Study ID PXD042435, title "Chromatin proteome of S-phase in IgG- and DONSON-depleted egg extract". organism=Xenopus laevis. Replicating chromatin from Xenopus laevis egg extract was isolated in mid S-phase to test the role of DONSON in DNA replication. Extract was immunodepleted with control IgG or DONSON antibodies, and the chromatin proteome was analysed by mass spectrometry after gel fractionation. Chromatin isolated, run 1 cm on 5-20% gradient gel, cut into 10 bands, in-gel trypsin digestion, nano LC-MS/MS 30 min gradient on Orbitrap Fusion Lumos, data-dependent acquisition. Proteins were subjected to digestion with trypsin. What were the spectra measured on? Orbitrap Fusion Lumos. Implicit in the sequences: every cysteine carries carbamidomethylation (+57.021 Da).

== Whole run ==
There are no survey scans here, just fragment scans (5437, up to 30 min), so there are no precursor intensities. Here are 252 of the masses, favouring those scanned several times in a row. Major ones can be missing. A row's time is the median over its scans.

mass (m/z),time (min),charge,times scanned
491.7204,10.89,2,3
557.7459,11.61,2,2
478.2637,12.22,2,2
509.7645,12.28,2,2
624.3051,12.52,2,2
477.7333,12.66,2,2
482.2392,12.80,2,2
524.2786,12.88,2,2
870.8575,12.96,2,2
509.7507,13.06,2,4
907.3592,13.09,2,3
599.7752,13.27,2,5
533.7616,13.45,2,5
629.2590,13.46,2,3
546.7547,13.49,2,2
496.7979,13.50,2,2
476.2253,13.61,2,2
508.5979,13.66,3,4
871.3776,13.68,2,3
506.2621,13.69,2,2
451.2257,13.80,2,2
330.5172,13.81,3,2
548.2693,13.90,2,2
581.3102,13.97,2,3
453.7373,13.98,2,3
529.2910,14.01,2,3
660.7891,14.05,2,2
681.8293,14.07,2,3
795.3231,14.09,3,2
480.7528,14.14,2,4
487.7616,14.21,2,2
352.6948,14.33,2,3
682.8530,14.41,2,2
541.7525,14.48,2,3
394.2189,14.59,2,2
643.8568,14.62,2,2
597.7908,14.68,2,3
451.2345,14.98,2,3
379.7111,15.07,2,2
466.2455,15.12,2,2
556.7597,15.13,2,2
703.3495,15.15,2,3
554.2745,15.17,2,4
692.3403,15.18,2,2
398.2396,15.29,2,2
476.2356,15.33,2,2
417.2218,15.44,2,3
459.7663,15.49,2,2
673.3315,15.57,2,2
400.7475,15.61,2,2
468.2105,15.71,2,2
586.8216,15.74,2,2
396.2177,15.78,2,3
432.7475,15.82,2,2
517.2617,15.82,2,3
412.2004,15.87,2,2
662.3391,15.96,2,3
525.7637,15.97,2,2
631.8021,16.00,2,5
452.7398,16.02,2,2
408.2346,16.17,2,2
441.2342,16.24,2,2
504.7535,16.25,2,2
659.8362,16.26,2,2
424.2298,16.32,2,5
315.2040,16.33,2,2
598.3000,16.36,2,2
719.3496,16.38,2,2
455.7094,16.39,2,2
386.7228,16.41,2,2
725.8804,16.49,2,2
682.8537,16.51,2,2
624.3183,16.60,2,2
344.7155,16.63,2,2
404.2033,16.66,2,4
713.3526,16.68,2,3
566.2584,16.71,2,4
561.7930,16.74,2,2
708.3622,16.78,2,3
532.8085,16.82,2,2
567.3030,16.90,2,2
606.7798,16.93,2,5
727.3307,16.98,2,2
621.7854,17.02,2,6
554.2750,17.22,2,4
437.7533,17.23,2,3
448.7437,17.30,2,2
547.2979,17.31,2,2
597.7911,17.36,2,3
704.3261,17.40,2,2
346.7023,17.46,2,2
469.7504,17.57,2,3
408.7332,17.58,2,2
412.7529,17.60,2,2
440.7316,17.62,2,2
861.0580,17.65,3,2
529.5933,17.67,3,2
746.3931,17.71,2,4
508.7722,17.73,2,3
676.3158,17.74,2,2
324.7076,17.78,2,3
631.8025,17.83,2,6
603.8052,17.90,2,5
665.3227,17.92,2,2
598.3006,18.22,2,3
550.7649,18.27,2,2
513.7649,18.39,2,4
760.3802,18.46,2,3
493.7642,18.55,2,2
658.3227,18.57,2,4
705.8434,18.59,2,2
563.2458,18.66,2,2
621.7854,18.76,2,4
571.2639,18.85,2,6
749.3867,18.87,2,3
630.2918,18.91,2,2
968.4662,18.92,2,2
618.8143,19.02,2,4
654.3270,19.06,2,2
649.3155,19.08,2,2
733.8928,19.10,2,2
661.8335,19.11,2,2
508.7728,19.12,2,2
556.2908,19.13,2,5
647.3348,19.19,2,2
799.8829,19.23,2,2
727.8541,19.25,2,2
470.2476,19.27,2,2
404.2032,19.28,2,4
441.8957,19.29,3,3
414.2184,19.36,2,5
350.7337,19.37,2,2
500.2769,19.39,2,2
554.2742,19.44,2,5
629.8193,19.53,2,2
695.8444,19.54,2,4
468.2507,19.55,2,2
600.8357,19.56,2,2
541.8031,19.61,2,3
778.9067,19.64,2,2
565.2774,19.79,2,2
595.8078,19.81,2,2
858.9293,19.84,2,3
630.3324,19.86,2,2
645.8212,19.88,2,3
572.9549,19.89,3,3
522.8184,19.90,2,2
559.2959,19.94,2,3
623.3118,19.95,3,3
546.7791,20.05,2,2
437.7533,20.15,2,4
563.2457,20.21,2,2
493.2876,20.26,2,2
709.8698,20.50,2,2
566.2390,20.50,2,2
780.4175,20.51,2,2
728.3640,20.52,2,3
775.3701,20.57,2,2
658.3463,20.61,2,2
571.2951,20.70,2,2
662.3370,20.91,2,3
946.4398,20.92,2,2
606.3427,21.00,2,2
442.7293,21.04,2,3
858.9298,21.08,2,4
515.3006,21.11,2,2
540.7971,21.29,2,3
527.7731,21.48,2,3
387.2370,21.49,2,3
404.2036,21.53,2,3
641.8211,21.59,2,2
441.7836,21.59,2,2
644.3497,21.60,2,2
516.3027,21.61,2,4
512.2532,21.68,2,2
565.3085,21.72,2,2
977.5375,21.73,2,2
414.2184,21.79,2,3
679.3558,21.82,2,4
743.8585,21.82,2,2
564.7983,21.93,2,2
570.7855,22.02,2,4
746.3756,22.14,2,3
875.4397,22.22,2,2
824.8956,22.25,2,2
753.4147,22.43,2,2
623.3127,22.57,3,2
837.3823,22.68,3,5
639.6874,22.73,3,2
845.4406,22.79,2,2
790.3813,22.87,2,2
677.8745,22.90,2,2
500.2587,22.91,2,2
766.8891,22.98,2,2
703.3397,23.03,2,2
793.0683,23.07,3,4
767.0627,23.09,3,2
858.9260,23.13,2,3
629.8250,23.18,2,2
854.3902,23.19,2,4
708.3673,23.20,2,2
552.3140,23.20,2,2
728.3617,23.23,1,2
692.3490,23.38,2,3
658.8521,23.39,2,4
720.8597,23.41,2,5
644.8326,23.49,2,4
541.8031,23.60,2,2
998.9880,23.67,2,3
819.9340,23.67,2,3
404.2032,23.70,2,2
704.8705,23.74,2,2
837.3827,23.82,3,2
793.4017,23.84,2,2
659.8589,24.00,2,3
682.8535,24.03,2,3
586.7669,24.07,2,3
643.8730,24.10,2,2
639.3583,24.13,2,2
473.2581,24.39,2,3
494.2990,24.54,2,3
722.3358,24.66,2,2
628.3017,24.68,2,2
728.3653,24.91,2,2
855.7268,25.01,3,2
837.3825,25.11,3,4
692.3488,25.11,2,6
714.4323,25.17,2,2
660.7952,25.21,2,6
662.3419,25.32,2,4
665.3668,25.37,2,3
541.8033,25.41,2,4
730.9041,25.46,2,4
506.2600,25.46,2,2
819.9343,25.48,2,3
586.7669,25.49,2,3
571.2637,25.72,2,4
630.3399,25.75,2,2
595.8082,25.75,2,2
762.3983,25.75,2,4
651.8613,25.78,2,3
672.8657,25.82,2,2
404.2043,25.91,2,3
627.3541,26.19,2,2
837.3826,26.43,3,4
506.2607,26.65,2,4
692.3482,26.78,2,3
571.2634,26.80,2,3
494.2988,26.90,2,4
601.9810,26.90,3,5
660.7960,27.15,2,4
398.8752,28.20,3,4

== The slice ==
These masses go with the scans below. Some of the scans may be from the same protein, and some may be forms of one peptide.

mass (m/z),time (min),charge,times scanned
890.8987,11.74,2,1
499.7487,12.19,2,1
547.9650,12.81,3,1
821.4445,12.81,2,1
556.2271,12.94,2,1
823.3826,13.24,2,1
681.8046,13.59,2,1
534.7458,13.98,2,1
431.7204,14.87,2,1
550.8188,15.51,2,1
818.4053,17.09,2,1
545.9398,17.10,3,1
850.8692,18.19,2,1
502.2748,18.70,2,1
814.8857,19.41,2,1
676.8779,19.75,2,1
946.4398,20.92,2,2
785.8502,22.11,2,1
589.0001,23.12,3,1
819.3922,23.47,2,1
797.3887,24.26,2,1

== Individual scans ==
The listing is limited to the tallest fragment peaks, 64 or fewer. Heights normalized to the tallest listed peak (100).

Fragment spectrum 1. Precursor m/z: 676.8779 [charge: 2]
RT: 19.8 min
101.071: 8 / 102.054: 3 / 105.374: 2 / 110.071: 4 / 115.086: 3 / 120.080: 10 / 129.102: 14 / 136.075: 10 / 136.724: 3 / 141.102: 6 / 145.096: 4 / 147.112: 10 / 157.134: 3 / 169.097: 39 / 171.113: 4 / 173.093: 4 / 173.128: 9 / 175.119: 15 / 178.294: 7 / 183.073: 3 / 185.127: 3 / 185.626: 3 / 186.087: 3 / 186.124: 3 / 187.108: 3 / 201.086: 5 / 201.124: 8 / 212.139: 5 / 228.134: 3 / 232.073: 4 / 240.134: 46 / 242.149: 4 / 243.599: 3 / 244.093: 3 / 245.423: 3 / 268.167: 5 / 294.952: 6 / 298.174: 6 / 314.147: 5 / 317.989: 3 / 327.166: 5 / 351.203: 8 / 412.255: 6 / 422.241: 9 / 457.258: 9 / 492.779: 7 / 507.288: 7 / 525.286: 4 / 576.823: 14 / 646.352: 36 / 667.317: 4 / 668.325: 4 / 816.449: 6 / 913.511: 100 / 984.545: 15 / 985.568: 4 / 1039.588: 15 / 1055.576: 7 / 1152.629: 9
Peak identities: 141.10: int(PA-CO), 169.10: int(PA), 171.11: int(AV), 173.13: a2, 175.12: y1, 187.11: int(SV), 201.12: b2, 240.13: int(PAA), 268.17: int(PAV), 298.17: b3, 351.20: b4-H2O, 422.24: b5-H2O, 457.26: y9^2+, 492.78: y10^2+, 507.29: int(PAAPAV), 576.82: y12^2+, 646.35: y6, 816.45: y8, 913.51: y9, 984.55: y10, 1055.58: y11, 1152.63: y12
Candidate sequences:
#1 SLPAAPAVPSTSVR 0.99
Source protein: Zinc finger MYM-type protein 4 isoform X1 (zmym4.S, A0A8J0UCI3)

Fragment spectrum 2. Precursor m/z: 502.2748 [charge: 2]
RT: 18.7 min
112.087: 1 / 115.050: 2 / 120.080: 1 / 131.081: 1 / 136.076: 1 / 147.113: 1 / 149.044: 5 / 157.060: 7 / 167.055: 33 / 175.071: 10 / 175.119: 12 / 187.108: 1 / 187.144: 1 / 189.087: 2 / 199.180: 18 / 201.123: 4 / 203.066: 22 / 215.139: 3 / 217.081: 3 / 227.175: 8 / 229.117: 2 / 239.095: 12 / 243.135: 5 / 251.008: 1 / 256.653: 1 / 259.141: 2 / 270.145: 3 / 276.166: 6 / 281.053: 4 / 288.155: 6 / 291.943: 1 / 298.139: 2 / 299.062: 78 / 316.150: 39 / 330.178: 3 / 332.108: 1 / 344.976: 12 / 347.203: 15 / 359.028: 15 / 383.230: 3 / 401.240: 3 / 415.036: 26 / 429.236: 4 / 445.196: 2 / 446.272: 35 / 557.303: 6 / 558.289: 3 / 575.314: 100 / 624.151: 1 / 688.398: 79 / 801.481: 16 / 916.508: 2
Peak identities: 112.09: immonium R-NH3, 175.07: a2, 175.12: y1, 199.18: int(II-CO), 201.12: int(DI-CO), 203.07: b2, 215.14: int(IE-CO), 227.18: int(II), 229.12: int(DI), 243.14: int(IE), 259.14: y2-NH3, 276.17: y2, 298.14: b3-H2O, 316.15: b3, 330.18: y3-NH3, 347.20: y3, 401.24: y7^2+, 429.24: b4, 446.27: y4, 557.30: y5-H2O, 558.29: y5-NH3, 575.31: y5, 688.40: y6, 801.48: y7, 916.51: y8
Candidate sequences:
#1 SDIIEVATR 0.85
#2 SDLIEVATR 0.15
Source protein: Tyrosine-protein kinase BAZ1B (baz1b, A8DZJ1)

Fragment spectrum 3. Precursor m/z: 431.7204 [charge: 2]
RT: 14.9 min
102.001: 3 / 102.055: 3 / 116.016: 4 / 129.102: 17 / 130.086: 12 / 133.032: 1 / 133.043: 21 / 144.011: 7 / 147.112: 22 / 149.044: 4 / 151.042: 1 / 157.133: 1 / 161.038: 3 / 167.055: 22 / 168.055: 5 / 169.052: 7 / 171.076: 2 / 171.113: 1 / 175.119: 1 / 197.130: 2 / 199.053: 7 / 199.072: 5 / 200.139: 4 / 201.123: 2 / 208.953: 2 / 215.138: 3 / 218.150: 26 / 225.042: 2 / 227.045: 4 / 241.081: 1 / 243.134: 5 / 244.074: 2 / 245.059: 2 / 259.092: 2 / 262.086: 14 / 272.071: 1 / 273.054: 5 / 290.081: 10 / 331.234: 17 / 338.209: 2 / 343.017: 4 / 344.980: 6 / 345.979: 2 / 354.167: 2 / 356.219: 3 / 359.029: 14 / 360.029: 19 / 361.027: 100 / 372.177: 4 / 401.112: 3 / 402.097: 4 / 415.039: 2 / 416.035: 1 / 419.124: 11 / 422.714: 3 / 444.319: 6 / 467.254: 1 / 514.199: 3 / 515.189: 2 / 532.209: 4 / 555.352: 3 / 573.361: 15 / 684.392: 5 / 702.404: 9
Peak identities: 102.06: immonium E, 129.10: y1-H2O, 130.09: y1-NH3, 133.04: a1, 147.11: y1, 200.14: y2-H2O, 201.12: y2-NH3, 218.15: y2, 262.09: a2, 272.07: b2-H2O, 290.08: b2, 331.23: y3, 338.21: int(EIL-H2O), 354.17: int(EEI-H2O), 356.22: int(EIL), 372.18: int(EEI), 401.11: b3-H2O, 419.12: b3, 422.71: p-H2O^2+, 444.32: y4, 514.20: b4-H2O, 532.21: b4, 555.35: y5-H2O, 573.36: y5, 684.39: y6-H2O, 702.40: y6
Candidate sequences:
#1 CEEILAK 0.98
Source protein: Tyrosine-protein kinase BAZ1B (baz1b, A8DZJ1)

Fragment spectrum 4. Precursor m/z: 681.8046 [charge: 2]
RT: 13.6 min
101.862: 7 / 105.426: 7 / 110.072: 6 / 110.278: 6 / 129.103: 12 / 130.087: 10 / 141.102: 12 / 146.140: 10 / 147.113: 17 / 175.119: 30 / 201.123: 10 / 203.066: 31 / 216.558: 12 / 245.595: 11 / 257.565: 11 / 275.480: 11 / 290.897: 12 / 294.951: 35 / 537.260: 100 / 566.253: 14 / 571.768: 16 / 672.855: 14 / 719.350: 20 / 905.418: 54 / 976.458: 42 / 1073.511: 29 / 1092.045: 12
Peak identities: 129.10: y1-H2O, 130.09: y1-NH3, 147.11: y1, 201.12: int(SI), 203.07: b2, 537.26: y10^2+, 571.77: y11-H2O^2+, 719.35: y6, 905.42: y8, 976.46: y9, 1073.51: y10
Candidate sequences:
#1 SDSPAGENESIEK 0.99
Source protein: Tyrosine-protein kinase BAZ1B (baz1b, A8DZJ1)

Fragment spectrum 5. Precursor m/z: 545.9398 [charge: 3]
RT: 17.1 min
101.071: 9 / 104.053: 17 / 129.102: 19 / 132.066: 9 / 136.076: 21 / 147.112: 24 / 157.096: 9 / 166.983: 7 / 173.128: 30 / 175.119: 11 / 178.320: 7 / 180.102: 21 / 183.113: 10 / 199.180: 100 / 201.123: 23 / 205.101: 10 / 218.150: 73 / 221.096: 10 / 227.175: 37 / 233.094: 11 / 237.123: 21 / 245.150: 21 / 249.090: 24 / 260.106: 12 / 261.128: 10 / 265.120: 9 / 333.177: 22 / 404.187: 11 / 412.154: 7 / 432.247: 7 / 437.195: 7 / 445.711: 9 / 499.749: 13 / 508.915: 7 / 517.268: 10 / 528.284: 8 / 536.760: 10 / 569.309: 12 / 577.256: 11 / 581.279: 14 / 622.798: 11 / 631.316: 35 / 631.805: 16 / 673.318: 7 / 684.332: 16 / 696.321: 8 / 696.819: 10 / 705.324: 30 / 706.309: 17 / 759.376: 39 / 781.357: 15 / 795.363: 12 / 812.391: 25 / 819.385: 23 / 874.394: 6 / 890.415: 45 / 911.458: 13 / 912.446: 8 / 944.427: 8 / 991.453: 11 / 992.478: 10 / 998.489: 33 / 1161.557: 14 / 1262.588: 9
Peak identities: 101.07: immonium Q, 104.05: immonium M, 129.10: y1-H2O, 136.08: immonium Y, 147.11: y1, 199.18: a2, 201.12: y2-NH3, 218.15: y2, 221.10: int(M[Oxidation]T-CO), 227.18: b2, 237.12: int(TY-CO), 249.09: int(M[Oxidation]T), 261.13: int(LM[Oxidation]), 265.12: int(TY), 333.18: y3, 412.15: int(M[Oxidation]TY), 432.25: y4, 499.75: y9^2+, 569.31: y5, 581.28: y10^2+, 622.80: y11-H2O^2+, 631.81: y11^2+, 673.32: y12-CH4SO^2+, 684.33: y6, 696.32: y12-H2O^2+, 696.82: y12-H2O^2+ 13C, 705.32: y12^2+, 795.36: y7-NH3, 812.39: y7, 911.46: y8, 998.49: y9, 1161.56: y10, 1262.59: y11
Candidate sequences:
#1 ILM[Oxidation]TYSVQDHVDAK 0.99
Source protein: Tyrosine-protein kinase BAZ1B (baz1b, A8DZJ1)

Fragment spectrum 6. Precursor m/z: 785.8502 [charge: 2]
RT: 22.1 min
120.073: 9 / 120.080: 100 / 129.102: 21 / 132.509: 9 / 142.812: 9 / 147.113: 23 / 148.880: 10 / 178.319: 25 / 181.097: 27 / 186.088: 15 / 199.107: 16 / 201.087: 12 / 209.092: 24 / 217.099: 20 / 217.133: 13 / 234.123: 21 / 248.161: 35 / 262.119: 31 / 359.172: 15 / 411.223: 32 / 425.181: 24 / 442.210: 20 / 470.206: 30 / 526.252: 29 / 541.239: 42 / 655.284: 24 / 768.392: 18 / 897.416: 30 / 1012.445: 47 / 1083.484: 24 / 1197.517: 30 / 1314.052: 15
Peak identities: 120.08: immonium F, 129.10: y1-H2O, 147.11: y1, 186.09: int(NA), 199.11: a2, 209.09: b2-H2O, 234.12: int(FN-CO), 248.16: y2, 262.12: int(FN), 359.17: int(PFN), 411.22: y3, 470.21: b4-H2O, 526.25: y4, 541.24: b5-H2O, 655.28: y5, 897.42: y7, 1012.45: y8, 1083.48: y9, 1197.52: y10
Candidate sequences:
#1 EPFNADEIEDYTK 0.99
Source protein: Tyrosine-protein kinase BAZ1B (baz1b, A8DZJ1)

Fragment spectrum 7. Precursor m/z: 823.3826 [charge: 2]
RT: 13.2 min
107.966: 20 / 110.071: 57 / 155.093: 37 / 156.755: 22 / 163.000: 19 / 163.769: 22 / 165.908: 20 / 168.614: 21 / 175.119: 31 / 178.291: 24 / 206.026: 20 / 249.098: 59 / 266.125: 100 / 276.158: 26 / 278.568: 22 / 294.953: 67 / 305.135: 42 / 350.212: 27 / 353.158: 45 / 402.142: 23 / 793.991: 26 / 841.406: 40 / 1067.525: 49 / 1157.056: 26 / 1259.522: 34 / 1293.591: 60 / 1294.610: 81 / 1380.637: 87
Peak identities: 110.07: immonium H, 175.12: y1, 249.10: b2-NH3, 266.13: b2, 353.16: b3, 841.41: y8, 1067.53: y10, 1293.59: y12, 1380.64: y13
Candidate sequences:
#1 HQSPEPEPETANPGR 0.90
Source protein: Tyrosine-protein kinase BAZ1B (baz1b, A8DZJ1)

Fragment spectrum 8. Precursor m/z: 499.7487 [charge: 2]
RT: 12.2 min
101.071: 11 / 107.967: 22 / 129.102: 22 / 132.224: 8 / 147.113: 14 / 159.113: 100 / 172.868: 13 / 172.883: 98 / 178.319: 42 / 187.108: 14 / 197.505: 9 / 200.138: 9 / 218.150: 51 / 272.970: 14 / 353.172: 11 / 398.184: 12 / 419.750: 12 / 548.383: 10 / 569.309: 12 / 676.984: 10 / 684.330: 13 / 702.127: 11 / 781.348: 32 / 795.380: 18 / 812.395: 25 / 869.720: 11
Relative to scan 5, the neutral mass is about 637.31 Da lighter. Recurring here: scan 5's y1, y2, y5, y6 and y7.
Peak identities: 101.07: immonium Q, 129.10: y1-H2O, 147.11: y1, 159.11: a2, 187.11: b2, 200.14: y2-H2O, 218.15: y2, 398.18: y7-NH3^2+, 569.31: y5, 684.33: y6, 781.35: b7, 812.40: y7
Candidate sequences:
#1 SVQDHVDAK 0.99
Source protein: Tyrosine-protein kinase BAZ1B (baz1b, A8DZJ1)

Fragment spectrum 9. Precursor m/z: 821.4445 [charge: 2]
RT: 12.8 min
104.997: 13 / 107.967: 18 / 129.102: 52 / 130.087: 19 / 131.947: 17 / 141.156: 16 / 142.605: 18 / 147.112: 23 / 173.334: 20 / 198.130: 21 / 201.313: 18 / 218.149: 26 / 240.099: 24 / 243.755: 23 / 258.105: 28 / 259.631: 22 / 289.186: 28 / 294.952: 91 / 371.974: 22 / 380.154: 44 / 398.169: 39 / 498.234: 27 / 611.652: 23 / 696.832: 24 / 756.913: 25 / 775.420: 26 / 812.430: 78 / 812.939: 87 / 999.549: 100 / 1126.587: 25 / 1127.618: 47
Peak identities: 129.10: y1-H2O, 130.09: y1-NH3, 147.11: y1, 218.15: y2, 240.10: b2-H2O, 258.11: b2, 289.19: y3, 398.17: b4-H2O, 756.91: y14^2+, 812.43: p-H2O^2+, 812.94: p-NH3^2+, 999.55: y9, 1126.59: b10
Candidate sequences:
#1 EQGTVKPKEEVQAAK 0.99
Source protein: Tyrosine-protein kinase BAZ1B (baz1b, A8DZJ1)

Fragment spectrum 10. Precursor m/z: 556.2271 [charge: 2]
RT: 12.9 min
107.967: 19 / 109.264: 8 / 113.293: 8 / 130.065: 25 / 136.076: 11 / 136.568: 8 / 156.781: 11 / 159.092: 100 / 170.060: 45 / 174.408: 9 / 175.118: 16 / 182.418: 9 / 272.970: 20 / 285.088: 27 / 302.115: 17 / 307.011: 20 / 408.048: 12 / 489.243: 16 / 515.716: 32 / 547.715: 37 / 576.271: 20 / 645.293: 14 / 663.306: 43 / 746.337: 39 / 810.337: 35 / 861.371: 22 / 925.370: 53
Peak identities: 159.09: immonium W, 175.12: y1, 302.12: b2, 489.24: y4, 547.72: p-NH3^2+, 576.27: y5, 645.29: y6-H2O, 663.31: y6, 810.34: y7, 861.37: y8-CH4SO, 925.37: y8
Candidate sequences:
#1 WDM[Oxidation]SSENAR 0.99
Source protein: Tyrosine-protein kinase BAZ1B (baz1b, A8DZJ1)

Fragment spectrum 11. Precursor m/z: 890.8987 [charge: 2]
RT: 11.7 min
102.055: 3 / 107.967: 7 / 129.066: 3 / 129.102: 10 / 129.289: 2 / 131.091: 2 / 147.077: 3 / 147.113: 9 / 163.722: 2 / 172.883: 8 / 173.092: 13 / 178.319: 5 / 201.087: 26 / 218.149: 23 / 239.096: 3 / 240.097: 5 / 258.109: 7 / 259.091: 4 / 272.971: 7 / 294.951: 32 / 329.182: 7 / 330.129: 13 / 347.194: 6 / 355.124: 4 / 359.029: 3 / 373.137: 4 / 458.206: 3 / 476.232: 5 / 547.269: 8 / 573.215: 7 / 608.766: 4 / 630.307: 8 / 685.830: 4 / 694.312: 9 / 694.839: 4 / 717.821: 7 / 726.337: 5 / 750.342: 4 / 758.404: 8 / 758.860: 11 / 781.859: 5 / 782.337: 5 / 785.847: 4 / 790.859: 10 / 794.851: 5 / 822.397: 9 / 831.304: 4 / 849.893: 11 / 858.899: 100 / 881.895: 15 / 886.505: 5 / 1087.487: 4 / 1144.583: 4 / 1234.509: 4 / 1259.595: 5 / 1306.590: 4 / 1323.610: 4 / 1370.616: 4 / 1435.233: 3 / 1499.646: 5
Peak identities: 102.06: immonium E, 129.10: y1-H2O, 147.11: y1, 173.09: a2, 201.09: b2, 218.15: y2, 240.10: int(EQ-H2O), 258.11: int(EQ), 259.09: int(EE), 329.18: y3-H2O, 330.13: b3, 347.19: y3, 355.12: int(EQD-H2O), 373.14: int(EQD), 476.23: y4, 547.27: y5, 573.22: b5, 608.77: b10-H2O^2+, 630.31: y6-CH4SO, 694.31: y6, 717.82: y12-NH3^2+, 726.34: y12^2+, 758.40: y7-CH4SO, 758.86: y13-CH4SO^2+, 781.86: y13-H2O^2+, 782.34: b13^2+, 790.86: y13^2+, 822.40: y7, 831.30: b7, 858.90: p-CH4SO^2+, 881.90: p-H2O^2+, 1087.49: b9, 1144.58: y10-CH4SO, 1234.51: b10, 1306.59: y11-NH3, 1323.61: y11, 1499.65: b13-CH4SO
Candidate sequences:
#1 AEEQDEEKKM[Oxidation]AEEAK 0.99
Source protein: Tyrosine-protein kinase BAZ1B (baz1b, A8DZJ1)

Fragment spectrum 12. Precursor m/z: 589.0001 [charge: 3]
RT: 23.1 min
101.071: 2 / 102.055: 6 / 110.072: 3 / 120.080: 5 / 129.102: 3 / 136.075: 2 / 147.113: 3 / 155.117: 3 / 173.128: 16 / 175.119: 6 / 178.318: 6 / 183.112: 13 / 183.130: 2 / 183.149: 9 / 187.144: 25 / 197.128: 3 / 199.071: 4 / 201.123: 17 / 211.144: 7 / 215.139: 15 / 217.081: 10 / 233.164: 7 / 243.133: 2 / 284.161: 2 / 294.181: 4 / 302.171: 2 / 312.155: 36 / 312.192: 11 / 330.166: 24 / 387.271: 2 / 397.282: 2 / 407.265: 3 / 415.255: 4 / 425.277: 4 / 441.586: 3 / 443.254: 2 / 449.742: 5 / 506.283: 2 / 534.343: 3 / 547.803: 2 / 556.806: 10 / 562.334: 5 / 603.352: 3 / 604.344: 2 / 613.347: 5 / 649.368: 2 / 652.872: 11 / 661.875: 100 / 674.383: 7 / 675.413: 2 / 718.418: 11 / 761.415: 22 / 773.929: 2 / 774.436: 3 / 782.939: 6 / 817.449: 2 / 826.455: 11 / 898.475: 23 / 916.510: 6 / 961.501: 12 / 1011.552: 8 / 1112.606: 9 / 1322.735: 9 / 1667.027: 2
Peak identities: 102.06: immonium E, 110.07: immonium H, 173.13: a2, 175.12: y1, 183.11: b2-H2O, 183.15: int(IP-CO), 187.14: int(LT-CO), 197.13: int(LT-H2O), 199.07: int(SE-H2O), 201.12: b2, 211.14: int(IP), 215.14: int(LT), 217.08: int(SE), 243.13: int(EI), 294.18: int(PLT-H2O), 312.16: b3-H2O, 312.19: int(PLT), 330.17: b3, 387.27: y3, 415.26: a4, 425.28: int(IPLT), 443.25: b4, 449.74: y8^2+, 506.28: y9^2+, 547.80: y10-H2O^2+, 556.81: y10^2+, 562.33: int(PLTLH), 604.34: y11-H2O^2+, 613.35: y11^2+, 649.37: int(PLTLHS), 652.87: y12-H2O^2+, 661.88: y12^2+, 674.38: y6, 718.42: y13^2+, 761.42: y7, 773.93: y14-H2O^2+, 774.44: y14-H2O^2+ 13C, 782.94: y14^2+, 817.45: y15-H2O^2+, 826.46: y15^2+, 898.48: y8, 1011.55: y9, 1112.61: y10, 1322.74: y12
Candidate sequences:
#1 LSEIPLTLHSASELVR 0.99
Source protein: Tyrosine-protein kinase BAZ1B (baz1b, A8DZJ1)

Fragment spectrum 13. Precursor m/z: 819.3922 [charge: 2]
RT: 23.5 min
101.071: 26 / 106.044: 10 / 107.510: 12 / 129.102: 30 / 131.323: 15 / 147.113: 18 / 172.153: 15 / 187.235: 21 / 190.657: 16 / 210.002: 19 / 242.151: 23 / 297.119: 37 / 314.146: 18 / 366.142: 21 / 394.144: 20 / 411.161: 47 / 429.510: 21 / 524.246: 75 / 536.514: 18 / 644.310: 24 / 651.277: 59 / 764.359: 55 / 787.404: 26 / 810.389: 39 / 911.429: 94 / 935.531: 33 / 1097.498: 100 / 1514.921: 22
Peak identities: 101.07: a1, 129.10: y1-H2O, 147.11: y1, 297.12: b3-NH3, 314.15: b3, 411.16: b4-NH3, 524.25: b5-NH3, 651.28: y5, 764.36: y6, 810.39: p-H2O^2+, 911.43: y7
Candidate sequences:
#1 QGQNLWFLCDTQK 0.99
Source protein: Tyrosine-protein kinase BAZ1B (baz1b, A8DZJ1)

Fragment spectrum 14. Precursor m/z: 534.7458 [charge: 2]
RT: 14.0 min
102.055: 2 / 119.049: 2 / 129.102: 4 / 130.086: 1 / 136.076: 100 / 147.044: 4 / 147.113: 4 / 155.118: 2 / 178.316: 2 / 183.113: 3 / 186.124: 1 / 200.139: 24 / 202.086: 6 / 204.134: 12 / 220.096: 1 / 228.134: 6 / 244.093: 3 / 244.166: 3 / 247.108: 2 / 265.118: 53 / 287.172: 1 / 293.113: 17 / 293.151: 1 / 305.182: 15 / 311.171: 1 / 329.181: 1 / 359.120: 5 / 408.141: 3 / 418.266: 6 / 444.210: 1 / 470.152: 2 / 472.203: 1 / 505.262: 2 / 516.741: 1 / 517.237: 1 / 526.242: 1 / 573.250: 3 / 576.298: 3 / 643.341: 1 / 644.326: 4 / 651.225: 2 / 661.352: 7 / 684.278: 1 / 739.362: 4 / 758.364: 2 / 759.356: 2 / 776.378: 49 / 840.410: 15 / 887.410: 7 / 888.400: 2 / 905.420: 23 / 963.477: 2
Peak identities: 102.06: immonium E, 129.10: y1-H2O, 130.09: y1-NH3, 136.08: immonium Y, 147.11: y1, 186.12: y2-H2O, 204.13: y2, 244.09: int(DQ), 265.12: a2, 287.17: y3-H2O, 293.11: b2, 305.18: y3, 359.12: int(DQD), 408.14: b3, 418.27: y4, 444.21: y8-H2O^2+, 472.20: int(DQDL), 643.34: y6-H2O, 644.33: y6-NH3, 651.23: b5, 661.35: y6, 758.36: y7-H2O, 759.36: y7-NH3, 776.38: y7, 887.41: y8-H2O, 888.40: y8-NH3, 905.42: y8
Candidate sequences:
#1 YEDQDLTGK 0.99
Source protein: Tyrosine-protein kinase BAZ1B (baz1b, A8DZJ1)

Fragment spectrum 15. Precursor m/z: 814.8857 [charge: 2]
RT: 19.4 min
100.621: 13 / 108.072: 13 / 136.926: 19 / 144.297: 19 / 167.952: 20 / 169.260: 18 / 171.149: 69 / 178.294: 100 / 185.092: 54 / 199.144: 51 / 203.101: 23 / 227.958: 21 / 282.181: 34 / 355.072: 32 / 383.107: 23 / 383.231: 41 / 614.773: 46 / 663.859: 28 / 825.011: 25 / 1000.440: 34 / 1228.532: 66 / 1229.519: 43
Peak identities: 171.15: a2, 185.09: int(TT-H2O), 199.14: b2, 203.10: int(TT), 282.18: b3-H2O, 383.23: b4-H2O, 614.77: y10^2+, 1000.44: y8, 1228.53: y10
Candidate sequences:
#1 VVTTPMDFQTM[Oxidation]QSK 0.60
Source protein: Tyrosine-protein kinase BAZ1B (baz1b, A8DZJ1), if the peptide is right

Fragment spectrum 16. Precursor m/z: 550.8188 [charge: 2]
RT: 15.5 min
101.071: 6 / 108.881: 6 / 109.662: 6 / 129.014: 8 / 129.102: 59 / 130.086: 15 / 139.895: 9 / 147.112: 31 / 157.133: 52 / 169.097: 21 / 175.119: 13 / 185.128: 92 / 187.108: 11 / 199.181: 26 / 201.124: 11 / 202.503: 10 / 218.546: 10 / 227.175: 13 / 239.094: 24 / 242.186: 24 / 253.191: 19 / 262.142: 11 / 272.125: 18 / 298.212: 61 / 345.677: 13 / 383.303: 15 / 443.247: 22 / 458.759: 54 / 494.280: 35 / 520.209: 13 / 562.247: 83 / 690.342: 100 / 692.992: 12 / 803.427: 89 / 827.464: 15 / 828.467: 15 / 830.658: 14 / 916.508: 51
Peak identities: 129.10: y1-H2O, 130.09: y1-NH3, 147.11: y1, 157.13: a2, 185.13: b2, 199.18: int(IL-CO), 227.18: int(IL), 242.19: int(LK), 262.14: y2, 298.21: b3, 345.68: y6^2+, 458.76: y8^2+, 494.28: y9^2+, 562.25: y5, 690.34: y6, 803.43: y7, 916.51: y8
Candidate sequences:
#1 LAILKGENDK 0.98
Source protein: Tyrosine-protein kinase BAZ1B (baz1b, A8DZJ1)

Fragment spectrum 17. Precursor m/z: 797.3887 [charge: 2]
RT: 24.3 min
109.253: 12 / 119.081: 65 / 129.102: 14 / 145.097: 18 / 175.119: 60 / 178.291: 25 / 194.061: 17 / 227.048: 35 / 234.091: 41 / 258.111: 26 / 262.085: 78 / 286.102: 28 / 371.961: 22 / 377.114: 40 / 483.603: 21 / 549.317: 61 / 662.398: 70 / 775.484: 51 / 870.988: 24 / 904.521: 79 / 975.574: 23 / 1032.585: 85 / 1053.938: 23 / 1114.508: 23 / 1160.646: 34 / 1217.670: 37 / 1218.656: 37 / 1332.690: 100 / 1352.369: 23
Peak identities: 175.12: y1, 234.09: a2, 258.11: int(QE), 262.09: b2, 377.11: b3, 549.32: y4, 662.40: y5, 775.48: y6, 904.52: y7, 1032.59: y8, 1160.65: y9, 1217.67: y10, 1332.69: y11
Candidate sequences:
#1 TCDGQQELLNFLR 0.99
Source protein: Tyrosine-protein kinase BAZ1B (baz1b, A8DZJ1)

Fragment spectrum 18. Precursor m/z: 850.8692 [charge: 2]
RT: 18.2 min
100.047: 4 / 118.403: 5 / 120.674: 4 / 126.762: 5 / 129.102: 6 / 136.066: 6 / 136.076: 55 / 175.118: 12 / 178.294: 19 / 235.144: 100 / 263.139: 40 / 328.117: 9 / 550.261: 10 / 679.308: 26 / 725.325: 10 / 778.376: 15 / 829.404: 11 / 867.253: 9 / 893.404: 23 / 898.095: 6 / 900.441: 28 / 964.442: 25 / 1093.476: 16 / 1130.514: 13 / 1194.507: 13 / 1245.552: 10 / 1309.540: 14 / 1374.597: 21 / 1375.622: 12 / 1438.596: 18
Peak identities: 136.08: immonium Y, 175.12: y1, 235.14: a2, 263.14: b2, 550.26: y4, 679.31: y5, 778.38: y6, 829.40: y7-CH4SO, 893.40: y7, 900.44: y8-CH4SO, 964.44: y8, 1093.48: y9, 1194.51: y10, 1245.55: y11-CH4SO, 1309.54: y11, 1374.60: y12-CH4SO, 1438.60: y12
Candidate sequences:
#1 YVEDTEADVEEM[Oxidation]VR 0.99
Source protein: Tyrosine-protein kinase BAZ1B (baz1b, A8DZJ1)

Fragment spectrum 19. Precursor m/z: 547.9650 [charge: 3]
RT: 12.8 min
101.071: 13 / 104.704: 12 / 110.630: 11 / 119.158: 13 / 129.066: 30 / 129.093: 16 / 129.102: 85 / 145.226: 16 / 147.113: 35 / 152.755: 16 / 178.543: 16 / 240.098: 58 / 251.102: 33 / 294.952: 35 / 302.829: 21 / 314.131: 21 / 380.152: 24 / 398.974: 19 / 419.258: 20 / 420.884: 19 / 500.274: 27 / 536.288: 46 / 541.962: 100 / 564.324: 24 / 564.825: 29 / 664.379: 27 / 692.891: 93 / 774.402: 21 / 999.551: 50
Peak identities: 101.07: immonium Q, 129.10: y1-H2O, 147.11: y1, 240.10: b2-H2O, 500.27: y9^2+, 541.96: p-H2O^3+, 564.32: y10^2+, 564.83: y10^2+ 13C, 664.38: y12^2+, 692.89: y13^2+, 774.40: y7, 999.55: y9
Candidate sequences:
#1 EQGTVKPKEEVQAAK 0.90
Source protein: Tyrosine-protein kinase BAZ1B (baz1b, A8DZJ1)

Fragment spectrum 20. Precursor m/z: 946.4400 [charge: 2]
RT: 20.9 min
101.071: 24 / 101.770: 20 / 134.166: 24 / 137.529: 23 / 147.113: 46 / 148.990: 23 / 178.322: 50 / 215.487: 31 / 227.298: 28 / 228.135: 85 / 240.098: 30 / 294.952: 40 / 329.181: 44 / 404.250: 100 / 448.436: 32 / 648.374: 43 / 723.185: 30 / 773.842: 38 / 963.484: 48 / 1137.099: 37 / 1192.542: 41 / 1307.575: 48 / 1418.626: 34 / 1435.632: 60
Peak identities: 101.07: immonium Q, 147.11: y1, 228.14: b2, 329.18: b3, 404.25: y4, 648.37: y6, 773.84: y14-NH3^2+, 963.48: y9, 1192.54: y11, 1307.58: y12, 1418.63: y13-NH3, 1435.63: y13
Candidate sequences:
#1 INTQQDNDAEDMISAVK 0.99
Source protein: Tyrosine-protein kinase BAZ1B (baz1b, A8DZJ1)

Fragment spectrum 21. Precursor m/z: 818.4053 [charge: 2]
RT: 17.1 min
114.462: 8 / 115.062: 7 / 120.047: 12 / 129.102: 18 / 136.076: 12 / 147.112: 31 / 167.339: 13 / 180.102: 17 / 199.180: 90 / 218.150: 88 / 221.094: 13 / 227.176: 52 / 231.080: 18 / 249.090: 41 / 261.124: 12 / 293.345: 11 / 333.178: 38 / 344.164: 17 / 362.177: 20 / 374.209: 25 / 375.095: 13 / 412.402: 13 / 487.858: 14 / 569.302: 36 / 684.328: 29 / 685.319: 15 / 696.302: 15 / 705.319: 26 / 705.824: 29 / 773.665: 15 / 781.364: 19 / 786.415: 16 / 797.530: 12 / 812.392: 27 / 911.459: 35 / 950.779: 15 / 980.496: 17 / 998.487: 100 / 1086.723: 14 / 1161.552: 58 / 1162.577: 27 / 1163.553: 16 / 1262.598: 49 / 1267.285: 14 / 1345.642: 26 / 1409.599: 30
Same neutral mass as scan 5, at another charge and at about the same time. The peaks in common include that scan's y5, y6, y7, y8, y9, y10, y11 and y12^2+.
Peak identities: 129.10: y1-H2O, 136.08: immonium Y, 147.11: y1, 199.18: a2, 218.15: y2, 221.09: int(M[Oxidation]T-CO), 227.18: b2, 231.08: int(M[Oxidation]T-H2O), 249.09: int(M[Oxidation]T), 261.12: int(LM[Oxidation]), 333.18: y3, 374.21: b3, 569.30: y5, 684.33: y6, 705.32: y12^2+, 705.82: y12^2+ 13C, 812.39: y7, 911.46: y8, 998.49: y9, 1161.55: y10, 1262.60: y11, 1345.64: y12-CH4SO
Candidate sequences:
#1 ILM[Oxidation]TYSVQDHVDAK 0.99
Source protein: Tyrosine-protein kinase BAZ1B (baz1b, A8DZJ1)

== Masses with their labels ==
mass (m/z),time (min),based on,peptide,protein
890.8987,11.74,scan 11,AEEQDEEKKM[Oxidation]AEEAK,baz1b
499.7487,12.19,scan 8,SVQDHVDAK,baz1b
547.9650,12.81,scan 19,EQGTVKPKEEVQAAK,baz1b
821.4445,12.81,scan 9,EQGTVKPKEEVQAAK,baz1b
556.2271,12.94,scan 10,WDM[Oxidation]SSENAR,baz1b
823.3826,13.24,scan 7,HQSPEPEPETANPGR,baz1b
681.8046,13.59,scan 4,SDSPAGENESIEK,baz1b
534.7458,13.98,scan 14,YEDQDLTGK,baz1b
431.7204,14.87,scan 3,CEEILAK,baz1b
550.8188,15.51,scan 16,LAILKGENDK,baz1b
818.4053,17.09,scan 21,ILM[Oxidation]TYSVQDHVDAK,baz1b
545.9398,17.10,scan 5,ILM[Oxidation]TYSVQDHVDAK,baz1b
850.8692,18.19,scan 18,YVEDTEADVEEM[Oxidation]VR,baz1b
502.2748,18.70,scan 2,SDIIEVATR,baz1b
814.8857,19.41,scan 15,VVTTPMDFQTM[Oxidation]QSK (uncertain),"baz1b, if the peptide is right"
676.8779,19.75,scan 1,SLPAAPAVPSTSVR,zmym4.S
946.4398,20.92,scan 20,INTQQDNDAEDMISAVK,baz1b
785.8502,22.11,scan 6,EPFNADEIEDYTK,baz1b
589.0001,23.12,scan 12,LSEIPLTLHSASELVR,baz1b
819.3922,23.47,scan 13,QGQNLWFLCDTQK,baz1b
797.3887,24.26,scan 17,TCDGQQELLNFLR,baz1b

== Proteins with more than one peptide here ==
- Scans 2, 3, 4, 5, 6, 7, 8, 9, 10, 11, 12, 13, 14, 16, 17, 18, 19, 20 and 21: 17 peptides of Tyrosine-protein kinase BAZ1B (baz1b, A8DZJ1). These scans cover residues 554-562, 652-667, 673-685, 733-746, 758-767, 777-791, 799-815, 952-964, 1010-1031, 1097-1111, 1145-1153, 1284-1297, 1313-1319, 1331-1343 and 1421-1435 of its 1441 residues. Scan 15 may belong here too.